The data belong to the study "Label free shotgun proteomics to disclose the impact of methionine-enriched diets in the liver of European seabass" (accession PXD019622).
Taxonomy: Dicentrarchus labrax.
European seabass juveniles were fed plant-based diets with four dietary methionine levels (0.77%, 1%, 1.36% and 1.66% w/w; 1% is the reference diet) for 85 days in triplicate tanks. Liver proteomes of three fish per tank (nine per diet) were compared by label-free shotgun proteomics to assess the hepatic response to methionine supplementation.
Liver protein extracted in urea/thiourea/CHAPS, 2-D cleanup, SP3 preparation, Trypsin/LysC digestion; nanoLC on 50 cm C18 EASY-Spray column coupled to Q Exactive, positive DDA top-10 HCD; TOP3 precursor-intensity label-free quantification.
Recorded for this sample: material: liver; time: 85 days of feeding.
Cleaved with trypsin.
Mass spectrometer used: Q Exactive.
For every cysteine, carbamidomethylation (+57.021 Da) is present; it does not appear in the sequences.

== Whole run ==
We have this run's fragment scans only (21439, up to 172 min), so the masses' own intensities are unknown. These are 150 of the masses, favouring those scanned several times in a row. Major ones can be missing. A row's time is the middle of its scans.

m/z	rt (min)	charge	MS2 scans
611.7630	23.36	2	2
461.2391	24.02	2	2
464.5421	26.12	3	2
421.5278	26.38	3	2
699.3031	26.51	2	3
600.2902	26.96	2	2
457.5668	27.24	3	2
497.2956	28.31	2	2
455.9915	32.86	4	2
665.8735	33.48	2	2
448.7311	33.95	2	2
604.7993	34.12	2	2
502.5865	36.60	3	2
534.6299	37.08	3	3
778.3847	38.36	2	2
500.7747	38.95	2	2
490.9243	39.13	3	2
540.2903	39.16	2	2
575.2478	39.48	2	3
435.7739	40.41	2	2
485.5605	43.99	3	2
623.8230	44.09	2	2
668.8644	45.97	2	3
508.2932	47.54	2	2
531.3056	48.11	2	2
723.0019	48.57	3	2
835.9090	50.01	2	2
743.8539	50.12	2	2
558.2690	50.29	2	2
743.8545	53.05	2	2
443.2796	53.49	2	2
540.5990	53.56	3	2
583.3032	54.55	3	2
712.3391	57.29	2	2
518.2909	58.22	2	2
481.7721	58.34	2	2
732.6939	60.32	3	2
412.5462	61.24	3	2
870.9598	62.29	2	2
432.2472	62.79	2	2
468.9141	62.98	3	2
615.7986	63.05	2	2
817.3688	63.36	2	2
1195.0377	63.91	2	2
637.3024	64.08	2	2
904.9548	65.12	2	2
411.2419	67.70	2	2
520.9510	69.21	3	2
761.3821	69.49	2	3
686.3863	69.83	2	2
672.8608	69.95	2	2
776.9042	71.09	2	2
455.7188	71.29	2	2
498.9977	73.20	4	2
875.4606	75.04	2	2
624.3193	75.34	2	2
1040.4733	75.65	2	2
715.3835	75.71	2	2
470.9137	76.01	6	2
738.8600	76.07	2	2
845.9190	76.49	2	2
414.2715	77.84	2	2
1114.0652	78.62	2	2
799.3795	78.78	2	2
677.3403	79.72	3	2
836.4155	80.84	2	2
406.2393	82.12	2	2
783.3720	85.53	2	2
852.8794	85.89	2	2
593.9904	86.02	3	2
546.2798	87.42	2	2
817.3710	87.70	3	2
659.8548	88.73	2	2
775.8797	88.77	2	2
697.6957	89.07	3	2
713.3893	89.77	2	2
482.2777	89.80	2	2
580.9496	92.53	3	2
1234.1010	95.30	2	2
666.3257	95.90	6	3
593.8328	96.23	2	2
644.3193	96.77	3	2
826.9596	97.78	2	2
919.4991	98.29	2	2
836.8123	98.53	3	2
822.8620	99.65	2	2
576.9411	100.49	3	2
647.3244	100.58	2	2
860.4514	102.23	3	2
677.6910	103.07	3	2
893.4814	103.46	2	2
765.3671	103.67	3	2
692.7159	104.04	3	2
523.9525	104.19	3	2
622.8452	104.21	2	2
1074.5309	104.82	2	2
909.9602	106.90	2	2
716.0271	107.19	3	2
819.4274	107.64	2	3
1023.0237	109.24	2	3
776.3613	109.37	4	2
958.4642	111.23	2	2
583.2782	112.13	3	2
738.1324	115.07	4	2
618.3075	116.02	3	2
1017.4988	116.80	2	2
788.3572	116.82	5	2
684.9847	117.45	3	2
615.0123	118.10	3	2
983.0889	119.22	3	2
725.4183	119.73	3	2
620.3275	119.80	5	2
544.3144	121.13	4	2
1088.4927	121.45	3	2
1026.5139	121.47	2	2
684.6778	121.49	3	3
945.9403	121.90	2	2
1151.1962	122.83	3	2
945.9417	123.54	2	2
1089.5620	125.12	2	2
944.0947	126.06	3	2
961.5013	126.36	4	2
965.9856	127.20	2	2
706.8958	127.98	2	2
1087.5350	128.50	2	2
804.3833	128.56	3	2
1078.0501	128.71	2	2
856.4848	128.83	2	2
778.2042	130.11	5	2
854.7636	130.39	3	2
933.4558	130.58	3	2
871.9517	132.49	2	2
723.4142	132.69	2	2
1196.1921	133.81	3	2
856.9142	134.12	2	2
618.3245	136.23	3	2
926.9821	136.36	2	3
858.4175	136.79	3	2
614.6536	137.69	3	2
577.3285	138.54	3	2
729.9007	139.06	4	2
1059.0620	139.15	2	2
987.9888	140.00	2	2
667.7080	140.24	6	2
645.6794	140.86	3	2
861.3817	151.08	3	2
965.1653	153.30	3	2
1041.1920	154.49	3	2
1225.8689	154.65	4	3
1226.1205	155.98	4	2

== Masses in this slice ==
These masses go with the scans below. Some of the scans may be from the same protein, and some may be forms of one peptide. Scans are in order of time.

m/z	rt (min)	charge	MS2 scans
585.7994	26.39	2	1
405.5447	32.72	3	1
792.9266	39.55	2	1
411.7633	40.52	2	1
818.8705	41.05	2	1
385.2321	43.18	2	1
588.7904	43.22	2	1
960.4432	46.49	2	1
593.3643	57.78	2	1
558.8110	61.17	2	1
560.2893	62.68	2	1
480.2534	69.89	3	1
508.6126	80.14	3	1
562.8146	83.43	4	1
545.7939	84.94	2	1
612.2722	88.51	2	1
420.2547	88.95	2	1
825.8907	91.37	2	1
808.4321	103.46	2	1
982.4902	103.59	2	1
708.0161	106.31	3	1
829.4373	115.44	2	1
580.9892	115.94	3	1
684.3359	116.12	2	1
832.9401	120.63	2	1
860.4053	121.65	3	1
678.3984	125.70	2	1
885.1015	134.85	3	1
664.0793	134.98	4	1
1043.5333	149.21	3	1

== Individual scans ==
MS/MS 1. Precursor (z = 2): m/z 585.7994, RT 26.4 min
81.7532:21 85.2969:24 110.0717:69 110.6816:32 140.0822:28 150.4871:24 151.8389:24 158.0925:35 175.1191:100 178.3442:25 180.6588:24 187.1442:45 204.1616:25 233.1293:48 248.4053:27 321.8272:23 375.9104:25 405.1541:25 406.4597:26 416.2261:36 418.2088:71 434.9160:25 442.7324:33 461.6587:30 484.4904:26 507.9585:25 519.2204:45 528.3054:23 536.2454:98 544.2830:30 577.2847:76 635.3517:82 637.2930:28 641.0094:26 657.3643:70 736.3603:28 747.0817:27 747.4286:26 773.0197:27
Call: RYTDTVPYR (99%)
From: 7-dehydrocholesterol reductase (dhcr7, A0A8C4EA42)
Matched peaks:
158.0925 → y1-NH3
175.1191 → y1
418.2088 → y3-NH3
519.2204 → b4-NH3
536.2454 → b4
577.2847 → parent-NH3²⁺
635.3517 → y5
637.2930 → b5
736.3603 → b6

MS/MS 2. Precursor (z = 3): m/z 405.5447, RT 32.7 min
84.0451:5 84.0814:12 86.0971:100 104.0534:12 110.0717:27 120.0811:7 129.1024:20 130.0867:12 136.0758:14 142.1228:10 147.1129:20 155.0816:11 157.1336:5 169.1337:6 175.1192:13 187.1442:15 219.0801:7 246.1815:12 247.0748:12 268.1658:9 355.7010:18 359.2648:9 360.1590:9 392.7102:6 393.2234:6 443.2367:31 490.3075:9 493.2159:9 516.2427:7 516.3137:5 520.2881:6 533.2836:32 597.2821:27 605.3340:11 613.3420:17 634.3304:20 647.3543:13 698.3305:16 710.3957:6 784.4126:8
Call: GQHTSVDMLVK (99%)
From: 4'-phosphopantetheine phosphatase (pank4, A0A8C4IEZ1)
Matched peaks:
84.0451 → Imm-Q-NH3
84.0814 → Imm-K-NH3
86.0971 → Imm-L/I
104.0534 → Imm-M
110.0717 → Imm-H
129.1024 → y1-H2O
130.0867 → y1-NH3
147.1129 → y1
246.1815 → y2
359.2648 → y3
360.1590 → internal DML
490.3075 → y4
493.2159 → b5-H2O
605.3340 → y5

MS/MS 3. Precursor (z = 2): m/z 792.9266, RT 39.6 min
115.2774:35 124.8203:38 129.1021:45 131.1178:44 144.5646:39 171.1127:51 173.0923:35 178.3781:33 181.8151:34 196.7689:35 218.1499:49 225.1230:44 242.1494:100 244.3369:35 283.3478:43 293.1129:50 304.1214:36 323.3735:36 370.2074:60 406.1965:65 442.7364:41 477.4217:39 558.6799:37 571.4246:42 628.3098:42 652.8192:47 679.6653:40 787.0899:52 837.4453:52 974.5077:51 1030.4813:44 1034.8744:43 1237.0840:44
Call: LQQIQHYTNQLAK (90%)
From: Syntaxin-12 (LOC127372022, A0A8P4KF72)
Matched peaks:
129.1021 → y1-H2O
218.1499 → y2
225.1230 → b2-NH3
242.1494 → b2
370.2074 → b3
837.4453 → y7
974.5077 → y8

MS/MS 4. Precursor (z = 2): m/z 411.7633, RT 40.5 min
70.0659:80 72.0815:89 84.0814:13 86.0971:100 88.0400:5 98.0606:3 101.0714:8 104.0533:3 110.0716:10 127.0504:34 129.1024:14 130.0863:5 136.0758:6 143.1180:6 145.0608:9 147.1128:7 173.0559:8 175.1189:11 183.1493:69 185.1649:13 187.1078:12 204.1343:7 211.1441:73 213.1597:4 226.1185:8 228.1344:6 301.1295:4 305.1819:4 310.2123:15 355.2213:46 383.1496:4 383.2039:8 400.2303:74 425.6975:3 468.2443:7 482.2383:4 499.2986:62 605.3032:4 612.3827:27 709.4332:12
Call: IPIVPQR (99%)
From: Peptidase S1 domain-containing protein (LOC127357031, A0A8P4PWG6)
Matched peaks:
70.0659 → Imm-P
72.0815 → Imm-V
86.0971 → Imm-L/I
101.0714 → Imm-Q
175.1189 → y1
183.1493 → a2
185.1649 → internal IV-CO
211.1441 → b2
213.1597 → internal IV
226.1185 → internal PQ
310.2123 → internal PIV
355.2213 → y6²⁺
383.2039 → y3-NH3
400.2303 → y3
499.2986 → y4
612.3827 → y5
709.4332 → y6

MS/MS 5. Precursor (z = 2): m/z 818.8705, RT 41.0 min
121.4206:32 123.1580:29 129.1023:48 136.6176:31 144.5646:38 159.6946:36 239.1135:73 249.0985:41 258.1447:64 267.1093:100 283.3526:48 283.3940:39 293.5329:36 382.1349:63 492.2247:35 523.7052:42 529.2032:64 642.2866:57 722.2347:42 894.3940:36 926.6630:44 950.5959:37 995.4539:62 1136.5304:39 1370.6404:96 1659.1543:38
Call: HEDFLTTTEASEEK (90%)
From: Spectrin beta chain (sptbn2, A0A8C4DBY1)
Matched peaks:
129.1023 → y1-H2O
239.1135 → a2
249.0985 → b2-H2O
258.1447 → y2-H2O
267.1093 → b2
382.1349 → b3
492.2247 → y4
529.2032 → b4
642.2866 → b5
894.3940 → y8
995.4539 → y9
1370.6404 → y12

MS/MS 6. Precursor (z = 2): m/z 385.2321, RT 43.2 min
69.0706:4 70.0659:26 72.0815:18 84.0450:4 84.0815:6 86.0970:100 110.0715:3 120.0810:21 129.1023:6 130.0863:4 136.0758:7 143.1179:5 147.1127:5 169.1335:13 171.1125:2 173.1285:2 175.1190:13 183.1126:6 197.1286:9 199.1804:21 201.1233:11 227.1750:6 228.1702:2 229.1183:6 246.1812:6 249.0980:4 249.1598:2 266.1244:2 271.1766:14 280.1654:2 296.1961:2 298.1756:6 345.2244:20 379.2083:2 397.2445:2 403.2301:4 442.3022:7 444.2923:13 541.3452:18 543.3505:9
Call: IDPVGLR (85%)
From: Tripeptidyl-peptidase 2 (tpp2, A0A8C4GJ14)
Matched peaks:
70.0659 → Imm-P
72.0815 → Imm-V
86.0970 → Imm-L/I
143.1179 → internal GL-CO
169.1335 → internal PV-CO
171.1125 → internal GL
175.1190 → y1
197.1286 → internal PV
201.1233 → a2
229.1183 → b2
271.1766 → y5²⁺
298.1756 → a3
345.2244 → y3
444.2923 → y4
541.3452 → y5

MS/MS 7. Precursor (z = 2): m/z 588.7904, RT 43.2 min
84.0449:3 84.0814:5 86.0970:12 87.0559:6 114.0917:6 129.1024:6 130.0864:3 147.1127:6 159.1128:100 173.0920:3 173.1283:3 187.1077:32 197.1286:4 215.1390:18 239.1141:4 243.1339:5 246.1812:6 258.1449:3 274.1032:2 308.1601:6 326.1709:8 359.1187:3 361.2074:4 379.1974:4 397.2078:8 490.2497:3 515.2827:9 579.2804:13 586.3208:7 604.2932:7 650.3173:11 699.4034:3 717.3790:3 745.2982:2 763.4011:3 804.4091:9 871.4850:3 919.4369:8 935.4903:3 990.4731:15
Call: SVADSLNEDVK (99%)
From: Bcl-2-like protein 15 (A0A8C4HGK2)
Matched peaks:
84.0449 → Imm-E-H2O
84.0814 → Imm-K-NH3
86.0970 → Imm-L/I
87.0559 → Imm-N
129.1024 → y1-H2O
130.0864 → y1-NH3
147.1127 → y1
159.1128 → a2
187.1077 → b2
246.1812 → y2
258.1449 → b3
274.1032 → internal ADS
359.1187 → internal NED
361.2074 → y3
490.2497 → y4
604.2932 → y5
717.3790 → y6
804.4091 → y7
919.4369 → y8
990.4731 → y9
Likely interfering peptide: EITALAPSTM[Oxidation]K (2+), giving b2 243.1339, y5 579.2804, y6 650.3173, y7 763.4011, y9 935.4903

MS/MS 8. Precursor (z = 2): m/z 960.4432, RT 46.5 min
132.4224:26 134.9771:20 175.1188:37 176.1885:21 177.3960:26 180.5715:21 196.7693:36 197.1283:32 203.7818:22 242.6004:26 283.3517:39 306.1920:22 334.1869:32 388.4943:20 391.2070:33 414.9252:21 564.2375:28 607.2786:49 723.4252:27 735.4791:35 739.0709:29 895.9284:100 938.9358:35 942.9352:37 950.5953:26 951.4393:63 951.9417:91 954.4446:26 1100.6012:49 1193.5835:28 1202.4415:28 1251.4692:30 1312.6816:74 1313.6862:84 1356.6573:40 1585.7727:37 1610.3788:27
Call: EYRDLTTSGAVTQCYR (90%)
From: 60S ribosomal protein L18a (rpl18a, A0A8C4DVC3)
Matched peaks:
175.1188 → y1
564.2375 → b4
895.9284 → y15²⁺
951.4393 → parent-H2O²⁺
951.9417 → parent-NH3²⁺
954.4446 → y8
1193.5835 → b11
1356.6573 → y12

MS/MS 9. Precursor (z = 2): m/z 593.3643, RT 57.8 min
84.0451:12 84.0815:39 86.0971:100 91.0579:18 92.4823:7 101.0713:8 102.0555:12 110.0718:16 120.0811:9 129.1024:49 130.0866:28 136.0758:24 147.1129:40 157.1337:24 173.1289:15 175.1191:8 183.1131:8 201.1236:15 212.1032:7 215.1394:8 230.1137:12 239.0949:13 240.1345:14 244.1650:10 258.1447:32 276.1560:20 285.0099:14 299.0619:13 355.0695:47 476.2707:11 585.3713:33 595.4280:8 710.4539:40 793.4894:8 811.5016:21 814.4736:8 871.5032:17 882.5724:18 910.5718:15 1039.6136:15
Call: RVLLLDTVEK (99%)
From: Spectrin beta chain (sptbn2, A0A8C4DBY1)
Matched peaks:
84.0451 → Imm-E-H2O
84.0815 → Imm-K-NH3
86.0971 → Imm-L/I
102.0555 → Imm-E
129.1024 → y1-H2O
130.0866 → y1-NH3
147.1129 → y1
173.1289 → internal TV-CO
183.1131 → internal TV-H2O
201.1236 → internal TV
258.1447 → y2-H2O
276.1560 → y2
476.2707 → y4
595.4280 → b5
710.4539 → b6
793.4894 → b7-H2O
811.5016 → b7
882.5724 → a8
910.5718 → b8
1039.6136 → b9

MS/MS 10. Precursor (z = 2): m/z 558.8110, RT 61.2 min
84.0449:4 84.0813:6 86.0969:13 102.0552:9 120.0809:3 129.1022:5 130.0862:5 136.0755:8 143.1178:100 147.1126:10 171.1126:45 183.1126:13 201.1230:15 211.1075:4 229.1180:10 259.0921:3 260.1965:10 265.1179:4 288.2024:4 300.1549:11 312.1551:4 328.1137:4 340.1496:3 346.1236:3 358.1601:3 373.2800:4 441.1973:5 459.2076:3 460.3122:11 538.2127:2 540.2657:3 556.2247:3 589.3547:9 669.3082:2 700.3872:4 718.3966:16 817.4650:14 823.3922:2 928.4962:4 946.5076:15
Call: AVEVEESLIK (99%)
From: Ezrin a (ezra, A0A8P4KIT7)
Matched peaks:
84.0449 → Imm-E-H2O
84.0813 → Imm-K-NH3
86.0969 → Imm-L/I
102.0552 → Imm-E
129.1022 → y1-H2O
130.0862 → y1-NH3
143.1178 → a2
147.1126 → y1
171.1126 → b2
183.1126 → internal SL-H2O
201.1230 → internal SL
211.1075 → internal VE-H2O
229.1180 → internal VE
259.0921 → internal EE
260.1965 → y2
300.1549 → b3
328.1137 → internal EES-H2O
340.1496 → internal EVE-H2O
346.1236 → internal EES
358.1601 → internal EVE
373.2800 → y3
459.2076 → internal EESL
460.3122 → y4
589.3547 → y5
700.3872 → y6-H2O
718.3966 → y6
817.4650 → y7
928.4962 → y8-H2O
946.5076 → y8

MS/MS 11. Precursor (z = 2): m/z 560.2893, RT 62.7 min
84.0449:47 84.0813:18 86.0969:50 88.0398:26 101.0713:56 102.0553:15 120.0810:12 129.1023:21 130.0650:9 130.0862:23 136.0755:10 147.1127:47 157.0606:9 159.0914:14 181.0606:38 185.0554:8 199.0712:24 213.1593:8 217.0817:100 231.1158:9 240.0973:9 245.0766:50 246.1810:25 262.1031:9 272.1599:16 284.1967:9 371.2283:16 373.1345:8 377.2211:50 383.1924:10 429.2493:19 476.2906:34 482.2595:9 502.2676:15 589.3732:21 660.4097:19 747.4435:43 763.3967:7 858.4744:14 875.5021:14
Call: DEQSALVMVK (99%)
From: Spectrin beta chain (sptbn2, A0A8C4DBY1)
Matched peaks:
84.0449 → Imm-E-H2O
84.0813 → Imm-K-NH3
86.0969 → Imm-L/I
88.0398 → a1
101.0713 → Imm-Q
102.0553 → Imm-E
129.1023 → y1-H2O
130.0862 → y1-NH3
147.1127 → y1
213.1593 → internal LV
217.0817 → a2
231.1158 → internal VM
245.0766 → b2
246.1810 → y2
272.1599 → internal SAL
284.1967 → internal ALV
371.2283 → internal SALV
373.1345 → b3
377.2211 → y3
429.2493 → y8-H2O²⁺
476.2906 → y4
589.3732 → y5
660.4097 → y6
747.4435 → y7
858.4744 → y8-NH3
875.5021 → y8

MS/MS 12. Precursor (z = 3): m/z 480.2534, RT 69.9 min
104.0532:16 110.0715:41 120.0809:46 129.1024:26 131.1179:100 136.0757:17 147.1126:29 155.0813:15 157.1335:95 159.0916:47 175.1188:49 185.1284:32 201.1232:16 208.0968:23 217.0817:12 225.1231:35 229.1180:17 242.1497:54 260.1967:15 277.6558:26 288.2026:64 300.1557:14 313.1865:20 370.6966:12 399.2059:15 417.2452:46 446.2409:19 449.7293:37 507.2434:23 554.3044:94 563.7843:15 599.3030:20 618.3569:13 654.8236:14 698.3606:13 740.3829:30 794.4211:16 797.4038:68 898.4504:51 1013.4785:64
Call: LQALDTGWHELR (99%)
From: Spectrin beta chain (sptbn2, A0A8C4DBY1)
Matched peaks:
110.0715 → Imm-H
157.1335 → internal AL-CO
159.0916 → Imm-W
175.1188 → y1
185.1284 → internal AL
201.1232 → internal LD-CO
217.0817 → internal DT
225.1231 → b2-NH3
229.1180 → internal LD
242.1497 → b2
277.6558 → y4²⁺
288.2026 → y2
300.1557 → internal ALD
313.1865 → b3
370.6966 → y5²⁺
399.2059 → y6²⁺
417.2452 → y3
449.7293 → y7²⁺
507.2434 → y8²⁺
554.3044 → y4
563.7843 → y9²⁺
599.3030 → y10²⁺
654.8236 → y11-NH3²⁺
740.3829 → y5
797.4038 → y6
898.4504 → y7
1013.4785 → y8

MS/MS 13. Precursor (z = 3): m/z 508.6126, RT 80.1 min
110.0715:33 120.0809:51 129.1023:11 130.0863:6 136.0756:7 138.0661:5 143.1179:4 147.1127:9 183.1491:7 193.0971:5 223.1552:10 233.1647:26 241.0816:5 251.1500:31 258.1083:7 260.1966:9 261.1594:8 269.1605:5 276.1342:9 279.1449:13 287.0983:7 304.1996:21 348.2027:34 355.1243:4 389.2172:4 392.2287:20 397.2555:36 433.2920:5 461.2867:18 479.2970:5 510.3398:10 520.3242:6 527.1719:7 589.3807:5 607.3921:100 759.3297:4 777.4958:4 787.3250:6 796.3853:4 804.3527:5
Call: LFQENDGIPIHLK (99%)
From: Cytochrome c oxidase subunit 7A2 (A0A8C4I517)
Matched peaks:
110.0715 → Imm-H
120.0809 → Imm-F
129.1023 → y1-H2O
130.0863 → y1-NH3
147.1127 → y1
223.1552 → internal IH-CO
233.1647 → a2
251.1500 → internal IH
258.1083 → internal QE
260.1966 → y2
261.1594 → b2
276.1342 → internal FQ
287.0983 → internal NDG
304.1996 → y5²⁺
348.2027 → internal PIH
389.2172 → b3
397.2555 → y3
461.2867 → internal IPIH
510.3398 → y4
607.3921 → y5
777.4958 → y7
787.3250 → b7-NH3
804.3527 → b7

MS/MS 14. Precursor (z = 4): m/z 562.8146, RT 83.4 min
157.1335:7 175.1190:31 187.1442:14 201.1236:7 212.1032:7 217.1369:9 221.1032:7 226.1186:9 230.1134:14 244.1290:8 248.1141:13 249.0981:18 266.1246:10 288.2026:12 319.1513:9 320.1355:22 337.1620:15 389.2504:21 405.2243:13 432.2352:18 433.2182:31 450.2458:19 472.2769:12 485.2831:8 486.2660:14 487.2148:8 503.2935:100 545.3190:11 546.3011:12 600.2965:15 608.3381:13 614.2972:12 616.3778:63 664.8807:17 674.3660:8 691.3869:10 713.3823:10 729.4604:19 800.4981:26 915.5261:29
Call: QHALLQTQLGDKDALINTLR (99%)
From: General vesicular transport factor p115 (uso1, A0A8C4F614)
Matched peaks:
175.1190 → y1
212.1032 → internal QT-H2O
230.1134 → internal QT
244.1290 → internal DK
248.1141 → b2-H2O
249.0981 → b2-NH3
266.1246 → b2
288.2026 → y2
319.1513 → b3-H2O
320.1355 → b3-NH3
337.1620 → b3
389.2504 → y3
432.2352 → b4-H2O
433.2182 → b4-NH3
450.2458 → b4
485.2831 → y4-H2O
503.2935 → y4
545.3190 → b5-H2O
546.3011 → b5-NH3
608.3381 → y11²⁺
616.3778 → y5
664.8807 → y12²⁺
674.3660 → b6-NH3
691.3869 → b6
729.4604 → y6
800.4981 → y7
915.5261 → y8

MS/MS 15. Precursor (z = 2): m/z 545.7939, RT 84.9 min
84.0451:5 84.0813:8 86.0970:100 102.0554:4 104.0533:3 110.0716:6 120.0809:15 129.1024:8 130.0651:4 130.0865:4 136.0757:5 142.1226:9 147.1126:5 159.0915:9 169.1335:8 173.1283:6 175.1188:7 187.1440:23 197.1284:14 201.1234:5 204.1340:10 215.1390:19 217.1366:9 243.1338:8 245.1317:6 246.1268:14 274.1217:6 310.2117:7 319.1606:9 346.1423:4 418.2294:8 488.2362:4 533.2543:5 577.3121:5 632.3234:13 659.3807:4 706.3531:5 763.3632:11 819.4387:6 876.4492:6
Call: LTLMVDVDGK (99%)
From: Lectin, mannose-binding 2-like b (LOC127375564, A0A8P4KPY5)
Matched peaks:
84.0813 → Imm-K-NH3
86.0970 → Imm-L/I
104.0533 → Imm-M
129.1024 → y1-H2O
130.0865 → y1-NH3
147.1126 → y1
187.1440 → a2
197.1284 → b2-H2O
204.1340 → y2
215.1390 → b2
217.1366 → internal LM-CO
245.1317 → internal LM
310.2117 → b3-H2O
319.1606 → y3
346.1423 → internal MVD
418.2294 → y4
533.2543 → y5
632.3234 → y6
763.3632 → y7
876.4492 → y8

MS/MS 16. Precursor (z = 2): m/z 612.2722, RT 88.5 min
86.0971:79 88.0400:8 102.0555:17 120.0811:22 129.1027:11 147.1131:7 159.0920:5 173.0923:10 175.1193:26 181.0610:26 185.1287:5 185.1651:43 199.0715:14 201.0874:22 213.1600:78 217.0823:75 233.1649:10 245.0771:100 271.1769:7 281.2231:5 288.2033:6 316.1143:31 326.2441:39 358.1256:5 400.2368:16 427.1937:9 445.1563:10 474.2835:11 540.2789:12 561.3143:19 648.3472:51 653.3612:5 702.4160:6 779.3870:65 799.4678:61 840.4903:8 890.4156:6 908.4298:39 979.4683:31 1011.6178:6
Call: DEAEMSSWIR (99%)
From: Spectrin beta chain (sptbn2, A0A8C4DBY1)
Matched peaks:
86.0971 → Imm-L/I
88.0400 → a1
102.0555 → Imm-E
159.0920 → Imm-W
173.0923 → internal EA-CO
175.1193 → y1
201.0874 → internal EA
217.0823 → a2
245.0771 → b2
271.1769 → y2-NH3
288.2033 → y2
316.1143 → b3
445.1563 → b4
474.2835 → y3
561.3143 → y4
648.3472 → y5
779.3870 → y6
890.4156 → y7-H2O
908.4298 → y7
979.4683 → y8

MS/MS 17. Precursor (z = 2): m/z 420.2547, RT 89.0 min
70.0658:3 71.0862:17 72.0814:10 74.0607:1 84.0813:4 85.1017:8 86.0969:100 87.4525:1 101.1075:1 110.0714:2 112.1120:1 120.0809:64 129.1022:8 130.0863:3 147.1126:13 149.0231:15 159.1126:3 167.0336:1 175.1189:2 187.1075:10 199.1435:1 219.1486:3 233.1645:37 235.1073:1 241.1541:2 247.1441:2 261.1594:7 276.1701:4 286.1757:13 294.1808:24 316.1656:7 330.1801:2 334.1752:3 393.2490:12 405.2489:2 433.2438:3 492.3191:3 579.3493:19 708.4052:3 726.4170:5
Call: LFSVVFK (99%)
From: 4'-phosphopantetheine phosphatase (pank4, A0A8C4IEZ1)
Matched peaks:
72.0814 → Imm-V
84.0813 → Imm-K-NH3
86.0969 → Imm-L/I
101.1075 → Imm-K
120.0809 → Imm-F
129.1022 → y1-H2O
130.0863 → y1-NH3
147.1126 → y1
159.1126 → internal SV-CO
187.1075 → internal SV
199.1435 → internal VV
219.1486 → internal VF-CO
233.1645 → a2
235.1073 → internal FS
247.1441 → internal VF
261.1594 → b2
276.1701 → y2-H2O
286.1757 → internal SVV
294.1808 → y2
316.1656 → internal FSV-H2O
330.1801 → b3-H2O
334.1752 → internal FSV
393.2490 → y3
433.2438 → internal FSVV
492.3191 → y4
579.3493 → y5
708.4052 → y6-H2O
726.4170 → y6

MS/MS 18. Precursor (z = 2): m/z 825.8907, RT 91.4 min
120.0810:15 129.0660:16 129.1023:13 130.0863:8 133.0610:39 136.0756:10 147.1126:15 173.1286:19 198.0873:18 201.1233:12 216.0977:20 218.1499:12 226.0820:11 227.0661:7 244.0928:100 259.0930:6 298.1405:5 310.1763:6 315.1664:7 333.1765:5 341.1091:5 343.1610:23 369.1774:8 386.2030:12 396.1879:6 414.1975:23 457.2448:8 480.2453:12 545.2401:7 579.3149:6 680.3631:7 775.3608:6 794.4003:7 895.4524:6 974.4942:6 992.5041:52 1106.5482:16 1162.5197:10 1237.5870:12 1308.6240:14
Call: no peptide assigned

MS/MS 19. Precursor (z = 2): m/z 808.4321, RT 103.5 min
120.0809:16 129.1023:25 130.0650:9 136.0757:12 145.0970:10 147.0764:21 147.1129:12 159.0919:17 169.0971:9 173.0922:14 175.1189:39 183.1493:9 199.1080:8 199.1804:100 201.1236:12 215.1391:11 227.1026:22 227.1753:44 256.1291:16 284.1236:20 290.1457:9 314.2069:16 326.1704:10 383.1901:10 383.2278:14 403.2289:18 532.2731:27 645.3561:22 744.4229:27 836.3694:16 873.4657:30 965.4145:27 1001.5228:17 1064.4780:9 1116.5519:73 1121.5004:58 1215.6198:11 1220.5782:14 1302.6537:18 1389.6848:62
Call: LISSVDQEVLELDR (99%)
From: Rho guanine nucleotide exchange factor 2 (arhgef2b, A0A8P4GDX9)
Matched peaks:
175.1189 → y1
199.1804 → a2
201.1236 → internal IS
227.1753 → b2
290.1457 → y2
314.2069 → b3
383.2278 → b4-H2O
403.2289 → y3
532.2731 → y4
645.3561 → y5
744.4229 → y6
873.4657 → y7
1001.5228 → y8
1116.5519 → y9
1215.6198 → y10
1302.6537 → y11
1389.6848 → y12

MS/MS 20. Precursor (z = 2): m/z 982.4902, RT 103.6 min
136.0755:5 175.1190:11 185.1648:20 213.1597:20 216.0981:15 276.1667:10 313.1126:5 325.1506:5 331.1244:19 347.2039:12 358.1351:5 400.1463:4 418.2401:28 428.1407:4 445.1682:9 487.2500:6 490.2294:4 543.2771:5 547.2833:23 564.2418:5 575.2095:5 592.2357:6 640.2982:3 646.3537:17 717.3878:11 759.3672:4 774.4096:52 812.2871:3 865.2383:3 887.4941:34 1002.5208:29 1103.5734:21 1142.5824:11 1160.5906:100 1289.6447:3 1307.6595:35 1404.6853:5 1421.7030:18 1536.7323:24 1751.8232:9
Call: LVSQDNFGTDLGAVEAATR (99%)
From: Spectrin beta chain (sptbn2, A0A8C4DBY1)
Matched peaks:
175.1190 → y1
185.1648 → a2
213.1597 → b2
216.0981 → internal SQ
276.1667 → y2
313.1126 → internal SQD-H2O
331.1244 → internal SQD
347.2039 → y3
358.1351 → internal QDN
418.2401 → y4
445.1682 → internal SQDN
543.2771 → b5
547.2833 → y5
640.2982 → b6-NH3
646.3537 → y6
717.3878 → y7
774.4096 → y8
887.4941 → y9
1002.5208 → y10
1103.5734 → y11
1142.5824 → y12-H2O
1160.5906 → y12
1289.6447 → y13-H2O
1307.6595 → y13
1404.6853 → y14-NH3
1421.7030 → y14
1536.7323 → y15
1751.8232 → y17

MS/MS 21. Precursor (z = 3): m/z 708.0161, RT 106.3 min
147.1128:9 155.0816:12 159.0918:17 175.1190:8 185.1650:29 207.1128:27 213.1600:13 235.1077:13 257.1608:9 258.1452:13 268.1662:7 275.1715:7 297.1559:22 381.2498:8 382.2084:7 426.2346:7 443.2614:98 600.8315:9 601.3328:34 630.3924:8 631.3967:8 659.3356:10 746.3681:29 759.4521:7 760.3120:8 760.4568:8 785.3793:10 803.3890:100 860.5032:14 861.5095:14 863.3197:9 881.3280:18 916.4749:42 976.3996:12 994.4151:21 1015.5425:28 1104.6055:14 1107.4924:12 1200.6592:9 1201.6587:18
Call: SFCSMGGPGLIVIGSSEPAQK (99%)
From: Dimethylarginine dimethylaminohydrolase 1 (ddah1, A0A8C4HNV5)
Matched peaks:
147.1128 → y1
155.0816 → internal GP
185.1650 → internal IV-CO
207.1128 → a2
213.1600 → internal IV
235.1077 → b2
257.1608 → y2-H2O
258.1452 → y2-NH3
268.1662 → internal PGL
275.1715 → y2
297.1559 → internal PAQ
381.2498 → internal PGLI
426.2346 → y4-NH3
443.2614 → y4
659.3356 → y6
746.3681 → y7
785.3793 → y8-H2O
803.3890 → y8
863.3197 → b9-H2O
881.3280 → b9
916.4749 → y9
976.3996 → b10-H2O
994.4151 → b10
1015.5425 → y10
1107.4924 → b11

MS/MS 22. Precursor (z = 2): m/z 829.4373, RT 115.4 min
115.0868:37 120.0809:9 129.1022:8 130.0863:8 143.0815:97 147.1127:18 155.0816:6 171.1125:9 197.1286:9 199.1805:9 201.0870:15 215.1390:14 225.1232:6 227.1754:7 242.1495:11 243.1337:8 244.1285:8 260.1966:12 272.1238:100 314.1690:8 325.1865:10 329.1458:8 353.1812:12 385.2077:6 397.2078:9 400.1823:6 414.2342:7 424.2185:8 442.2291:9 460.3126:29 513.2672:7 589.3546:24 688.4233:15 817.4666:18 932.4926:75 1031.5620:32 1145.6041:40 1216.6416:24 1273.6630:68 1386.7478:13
Call: AAELGANVDEVESLIK (99%)
From: Spectrin beta chain (sptbn2, A0A8C4DBY1)
Matched peaks:
115.0868 → a2
129.1022 → y1-H2O
130.0863 → y1-NH3
143.0815 → b2
147.1127 → y1
171.1125 → internal LG
199.1805 → internal LI-CO
201.0870 → internal AE
215.1390 → internal EL-CO
225.1232 → internal EL-H2O
227.1754 → internal LI
242.1495 → internal LGA
243.1337 → internal EL
244.1285 → a3
260.1966 → y2
272.1238 → b3
314.1690 → internal AEL
329.1458 → internal NVD
385.2077 → b4
400.1823 → internal ANVD
414.2342 → a5
424.2185 → b5-H2O
442.2291 → b5
460.3126 → y4
513.2672 → b6
589.3546 → y5
688.4233 → y6
817.4666 → y7
932.4926 → y8
1031.5620 → y9
1145.6041 → y10
1216.6416 → y11
1273.6630 → y12
1386.7478 → y13

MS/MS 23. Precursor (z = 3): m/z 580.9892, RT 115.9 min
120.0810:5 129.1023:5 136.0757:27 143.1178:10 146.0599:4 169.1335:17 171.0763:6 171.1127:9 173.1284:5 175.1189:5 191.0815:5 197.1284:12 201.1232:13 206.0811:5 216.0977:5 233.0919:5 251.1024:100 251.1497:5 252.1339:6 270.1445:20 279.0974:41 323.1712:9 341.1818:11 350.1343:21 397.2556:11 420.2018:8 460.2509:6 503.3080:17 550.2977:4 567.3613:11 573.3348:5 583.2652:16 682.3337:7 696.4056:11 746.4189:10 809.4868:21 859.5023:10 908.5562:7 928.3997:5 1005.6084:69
Call: DYAVSTVPVLEGLHLK (99%)
From: Dimethylarginine dimethylaminohydrolase 1 (ddah1, A0A8C4HNV5)
Matched peaks:
129.1023 → y1-H2O
136.0757 → Imm-Y
143.1178 → internal AV-CO
169.1335 → internal VP-CO
171.1127 → internal AV
173.1284 → internal TV-CO
197.1284 → internal VP
201.1232 → internal TV
251.1024 → a2
251.1497 → internal LH
279.0974 → b2
350.1343 → b3
397.2556 → y3
503.3080 → y9²⁺
567.3613 → y5
696.4056 → y6
809.4868 → y7
908.5562 → y8
1005.6084 → y9

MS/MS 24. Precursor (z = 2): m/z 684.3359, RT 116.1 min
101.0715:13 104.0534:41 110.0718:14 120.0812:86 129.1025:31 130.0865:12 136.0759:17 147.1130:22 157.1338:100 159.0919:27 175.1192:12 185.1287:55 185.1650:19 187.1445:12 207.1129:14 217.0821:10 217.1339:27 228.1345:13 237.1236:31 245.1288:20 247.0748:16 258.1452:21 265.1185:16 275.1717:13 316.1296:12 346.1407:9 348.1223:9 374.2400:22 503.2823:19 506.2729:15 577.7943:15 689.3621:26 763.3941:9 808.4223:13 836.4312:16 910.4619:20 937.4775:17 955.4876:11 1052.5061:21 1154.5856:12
Call: ALMDTFWEVQK (99%)
From: Tripeptidyl-peptidase 2 (tpp2, A0A8C4GJ14)
Matched peaks:
101.0715 → Imm-Q
104.0534 → Imm-M
120.0812 → Imm-F
129.1025 → y1-H2O
130.0865 → y1-NH3
147.1130 → y1
157.1338 → a2
159.0919 → Imm-W
185.1287 → b2
217.0821 → internal DT
228.1345 → internal VQ
247.0748 → internal MD
258.1452 → y2-NH3
275.1717 → y2
316.1296 → internal WE
348.1223 → internal MDT
374.2400 → y3
503.2823 → y4
689.3621 → y5
836.4312 → y6
937.4775 → y7
1052.5061 → y8

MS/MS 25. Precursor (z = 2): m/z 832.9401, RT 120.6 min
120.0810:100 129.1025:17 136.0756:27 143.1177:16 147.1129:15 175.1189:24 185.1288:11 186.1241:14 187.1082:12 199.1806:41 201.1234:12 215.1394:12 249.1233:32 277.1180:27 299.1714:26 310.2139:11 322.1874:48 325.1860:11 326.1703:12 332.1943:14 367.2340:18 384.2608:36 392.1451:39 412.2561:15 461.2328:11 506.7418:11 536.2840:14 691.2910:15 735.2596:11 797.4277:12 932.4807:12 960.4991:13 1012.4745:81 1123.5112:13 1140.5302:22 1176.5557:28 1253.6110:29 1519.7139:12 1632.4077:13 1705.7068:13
Call: AGLGILQPTYDVDFR (99%)
From: Cholesterol 7-alpha-monooxygenase (CYP7A1, A0A172EAL8)
Matched peaks:
120.0810 → Imm-F
136.0756 → Imm-Y
175.1189 → y1
299.1714 → b4
322.1874 → y2
384.2608 → a5
412.2561 → b5
506.7418 → y8²⁺
536.2840 → y4
691.2910 → internal PTYDVD
1012.4745 → y8
1123.5112 → y9-NH3
1140.5302 → y9
1253.6110 → y10

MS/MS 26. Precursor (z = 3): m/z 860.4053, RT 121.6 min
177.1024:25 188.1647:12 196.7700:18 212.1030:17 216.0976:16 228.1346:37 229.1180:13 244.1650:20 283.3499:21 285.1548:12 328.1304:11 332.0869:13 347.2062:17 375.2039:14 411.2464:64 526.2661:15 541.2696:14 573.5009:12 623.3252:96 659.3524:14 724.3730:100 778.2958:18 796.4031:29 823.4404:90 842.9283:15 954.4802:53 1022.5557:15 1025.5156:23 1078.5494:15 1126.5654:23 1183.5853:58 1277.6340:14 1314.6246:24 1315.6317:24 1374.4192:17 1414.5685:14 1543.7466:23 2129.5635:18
Call: GLGFSSSSQWDLMGTAMVTPDHVR (99%)
From: Lectin, mannose-binding 2-like b (LOC127375564, A0A8P4KPY5)
Matched peaks:
216.0976 → internal SQ
228.1346 → b3
229.1180 → internal DL
347.2062 → a4
375.2039 → b4
411.2464 → y3
623.3252 → y5
724.3730 → y6
823.4404 → y7
954.4802 → y8
1025.5156 → y9
1126.5654 → y10
1183.5853 → y11
1314.6246 → y12
1315.6317 → y12 iso1

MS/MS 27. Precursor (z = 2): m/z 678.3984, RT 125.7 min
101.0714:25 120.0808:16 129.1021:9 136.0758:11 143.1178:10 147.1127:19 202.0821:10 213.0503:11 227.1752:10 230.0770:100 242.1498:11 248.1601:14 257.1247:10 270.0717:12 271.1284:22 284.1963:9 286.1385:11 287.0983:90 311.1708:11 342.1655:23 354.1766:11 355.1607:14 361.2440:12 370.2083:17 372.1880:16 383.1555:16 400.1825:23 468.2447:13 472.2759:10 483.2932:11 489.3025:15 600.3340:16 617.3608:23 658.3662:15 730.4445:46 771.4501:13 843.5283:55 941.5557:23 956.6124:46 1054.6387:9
Call: NDGLLLLQQLTK (99%)
From: General vesicular transport factor p115 (uso1, A0A8C4F614)
Matched peaks:
101.0714 → Imm-Q
129.1021 → y1-H2O
147.1127 → y1
202.0821 → a2
213.0503 → b2-NH3
227.1752 → internal LL
230.0770 → b2
242.1498 → internal LQ
248.1601 → y2
257.1247 → internal QQ
270.0717 → b3-NH3
284.1963 → internal GLL
286.1385 → internal DGL
287.0983 → b3
361.2440 → y3
370.2083 → internal LQQ
372.1880 → a4
383.1555 → b4-NH3
400.1825 → b4
472.2759 → y4-NH3
483.2932 → internal LLQQ
489.3025 → y4
600.3340 → y5-NH3
617.3608 → y5
730.4445 → y6
843.5283 → y7
956.6124 → y8

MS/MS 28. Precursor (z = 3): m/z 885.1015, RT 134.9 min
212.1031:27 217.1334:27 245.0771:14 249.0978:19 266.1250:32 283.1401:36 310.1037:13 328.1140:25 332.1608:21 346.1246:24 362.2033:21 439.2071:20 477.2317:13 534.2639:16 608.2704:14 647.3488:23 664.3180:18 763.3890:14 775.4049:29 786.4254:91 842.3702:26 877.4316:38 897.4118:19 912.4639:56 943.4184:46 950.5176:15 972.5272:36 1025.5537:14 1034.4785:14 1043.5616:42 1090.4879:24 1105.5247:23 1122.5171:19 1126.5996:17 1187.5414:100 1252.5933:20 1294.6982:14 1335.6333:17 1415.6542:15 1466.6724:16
Call: HQTLEQALEDYAQTIHQLANSSR (90%)
From: Spectrin beta chain (sptbn2, A0A8C4DBY1)
Matched peaks:
249.0978 → b2-NH3
266.1250 → b2
332.1608 → y3-NH3
534.2639 → y5
647.3488 → y6
775.4049 → y7
912.4639 → y8
1025.5537 → y9
1126.5996 → y10

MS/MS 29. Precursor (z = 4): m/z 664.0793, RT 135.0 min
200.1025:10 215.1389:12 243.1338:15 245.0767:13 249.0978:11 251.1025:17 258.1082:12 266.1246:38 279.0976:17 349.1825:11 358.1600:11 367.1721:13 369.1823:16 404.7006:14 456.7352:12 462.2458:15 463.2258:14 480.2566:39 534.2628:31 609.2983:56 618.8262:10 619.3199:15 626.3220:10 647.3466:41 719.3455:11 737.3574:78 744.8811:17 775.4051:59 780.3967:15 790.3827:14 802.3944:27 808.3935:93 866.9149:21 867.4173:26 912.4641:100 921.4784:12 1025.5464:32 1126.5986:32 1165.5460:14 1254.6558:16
Same neutral mass as scan 28, in a different charge state and at about the same time. Recurring here: that scan's b2, y5, y6, y7, y8, y9 and y10.
Call: HQTLEQALEDYAQTIHQLANSSR (99%)
From: Spectrin beta chain (sptbn2, A0A8C4DBY1)
Matched peaks:
200.1025 → internal QA
215.1389 → internal TL
243.1338 → internal LE
245.0767 → internal ED
249.0978 → b2-NH3
251.1025 → internal DY-CO
258.1082 → internal EQ
266.1246 → b2
279.0976 → internal DY
349.1825 → y3
358.1600 → internal LED
367.1721 → b3
369.1823 → b6²⁺
404.7006 → b7²⁺
456.7352 → y8²⁺
462.2458 → b4-H2O
463.2258 → y4
480.2566 → b4
534.2628 → y5
609.2983 → b5
618.8262 → y11-H2O²⁺
619.3199 → y11-NH3²⁺
647.3466 → y6
719.3455 → b6-H2O
737.3574 → b6
744.8811 → y13²⁺
775.4051 → y7
780.3967 → a7
790.3827 → b7-H2O
802.3944 → y14²⁺
808.3935 → b7
866.9149 → y15²⁺
867.4173 → y15²⁺ iso1
912.4641 → y8
921.4784 → b8
1025.5464 → y9
1126.5986 → y10
1165.5460 → b10
1254.6558 → y11

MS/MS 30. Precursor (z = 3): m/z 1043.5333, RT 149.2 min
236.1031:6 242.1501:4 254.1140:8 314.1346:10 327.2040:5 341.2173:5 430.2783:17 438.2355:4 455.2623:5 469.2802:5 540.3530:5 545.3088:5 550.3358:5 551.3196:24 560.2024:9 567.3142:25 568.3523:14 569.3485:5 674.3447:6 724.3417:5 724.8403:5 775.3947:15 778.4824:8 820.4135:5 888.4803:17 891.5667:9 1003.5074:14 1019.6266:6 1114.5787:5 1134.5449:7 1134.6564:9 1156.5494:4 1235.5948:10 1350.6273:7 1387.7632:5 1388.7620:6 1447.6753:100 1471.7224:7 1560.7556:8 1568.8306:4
Call: QLVNLPLLQDPSSYIPDTMDLTEDALAR (99%)
From: 4'-phosphopantetheine phosphatase (pank4, A0A8C4IEZ1)
Matched peaks:
242.1501 → b2
314.1346 → internal PDT
327.2040 → internal LVN
341.2173 → b3
430.2783 → y4
438.2355 → b4-NH3
455.2623 → b4
545.3088 → y5
550.3358 → b5-H2O
551.3196 → b5-NH3
560.2024 → internal PDTMD
567.3142 → internal PLLQD
674.3447 → y6
724.3417 → y13²⁺
724.8403 → y13²⁺ iso1
775.3947 → y7
778.4824 → b7
888.4803 → y8
891.5667 → b8
1003.5074 → y9
1019.6266 → b9
1134.5449 → y10
1134.6564 → b10
1235.5948 → y11
1350.6273 → y12
1387.7632 → b13-H2O
1388.7620 → b13-H2O iso1
1447.6753 → y13
1560.7556 → y14
1568.8306 → b14

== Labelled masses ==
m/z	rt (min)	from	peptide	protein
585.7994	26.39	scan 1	RYTDTVPYR	dhcr7
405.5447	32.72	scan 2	GQHTSVDMLVK	pank4
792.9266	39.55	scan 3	LQQIQHYTNQLAK	Syntaxin-12 (A0A8P4KF72)
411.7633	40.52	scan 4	IPIVPQR	Peptidase S1 domain-containing protein (A0A8P4PWG6)
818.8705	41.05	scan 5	HEDFLTTTEASEEK	sptbn2
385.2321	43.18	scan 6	IDPVGLR	tpp2
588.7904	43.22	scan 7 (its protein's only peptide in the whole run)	SVADSLNEDVK	Bcl-2-like protein 15 (A0A8C4HGK2) (rests on one peptide)
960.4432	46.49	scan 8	EYRDLTTSGAVTQCYR	rpl18a
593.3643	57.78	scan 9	RVLLLDTVEK	sptbn2
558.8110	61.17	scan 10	AVEVEESLIK	ezra
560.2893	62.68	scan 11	DEQSALVMVK	sptbn2
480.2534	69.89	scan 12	LQALDTGWHELR	sptbn2
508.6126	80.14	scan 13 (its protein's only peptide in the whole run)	LFQENDGIPIHLK	Cytochrome c oxidase subunit 7A2 (A0A8C4I517) (rests on one peptide)
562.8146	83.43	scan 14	QHALLQTQLGDKDALINTLR	uso1
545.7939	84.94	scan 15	LTLMVDVDGK	Lectin, mannose-binding 2-like b (A0A8P4KPY5)
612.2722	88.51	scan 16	DEAEMSSWIR	sptbn2
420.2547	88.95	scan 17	LFSVVFK	pank4
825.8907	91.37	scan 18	unknown	-
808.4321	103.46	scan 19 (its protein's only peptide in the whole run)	LISSVDQEVLELDR	arhgef2b (rests on one peptide)
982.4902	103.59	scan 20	LVSQDNFGTDLGAVEAATR	sptbn2
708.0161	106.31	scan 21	SFCSMGGPGLIVIGSSEPAQK	ddah1
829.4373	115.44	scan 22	AAELGANVDEVESLIK	sptbn2
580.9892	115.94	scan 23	DYAVSTVPVLEGLHLK	ddah1
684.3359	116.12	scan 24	ALMDTFWEVQK	tpp2
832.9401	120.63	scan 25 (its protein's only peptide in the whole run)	AGLGILQPTYDVDFR	CYP7A1 (rests on one peptide)
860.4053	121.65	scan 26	GLGFSSSSQWDLMGTAMVTPDHVR	Lectin, mannose-binding 2-like b (A0A8P4KPY5)
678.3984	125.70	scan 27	NDGLLLLQQLTK	uso1
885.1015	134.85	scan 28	HQTLEQALEDYAQTIHQLANSSR	sptbn2
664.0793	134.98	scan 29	HQTLEQALEDYAQTIHQLANSSR	sptbn2
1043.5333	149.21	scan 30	QLVNLPLLQDPSSYIPDTMDLTEDALAR	pank4

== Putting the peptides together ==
- Scans 2, 17 and 30: 3 peptides of 4'-phosphopantetheine phosphatase (pank4, A0A8C4IEZ1). These scans cover residues 243-253, 416-443 and 759-765 of its 783 residues.
- Scans 5, 9, 11, 12, 16, 20, 22, 28 and 29: 8 peptides of Spectrin beta chain (sptbn2, A0A8C4DBY1). These scans cover residues 482-500, 1182-1193, 1249-1262, 1660-1669, 1671-1693, 1941-1950, 2079-2094 and 2317-2326 of its 2388 residues.
- Scans 6 and 24: 2 peptides of Tripeptidyl-peptidase 2 (tpp2, A0A8C4GJ14). These scans cover residues 600-606 and 1210-1220 of its 1297 residues.
- Scans 14 and 27: 2 peptides of General vesicular transport factor p115 (uso1, A0A8C4F614). These scans cover residues 209-220 and 769-788 of its 972 residues.
- Scans 15 and 26: 2 peptides of Lectin, mannose-binding 2-like b (LOC127375564, A0A8P4KPY5). These scans cover residues 48-71 and 214-223 of its 743 residues.
- Scans 21 and 23: 2 peptides of Dimethylarginine dimethylaminohydrolase 1 (ddah1, A0A8C4HNV5). These scans cover residues 157-193 of its 282 residues.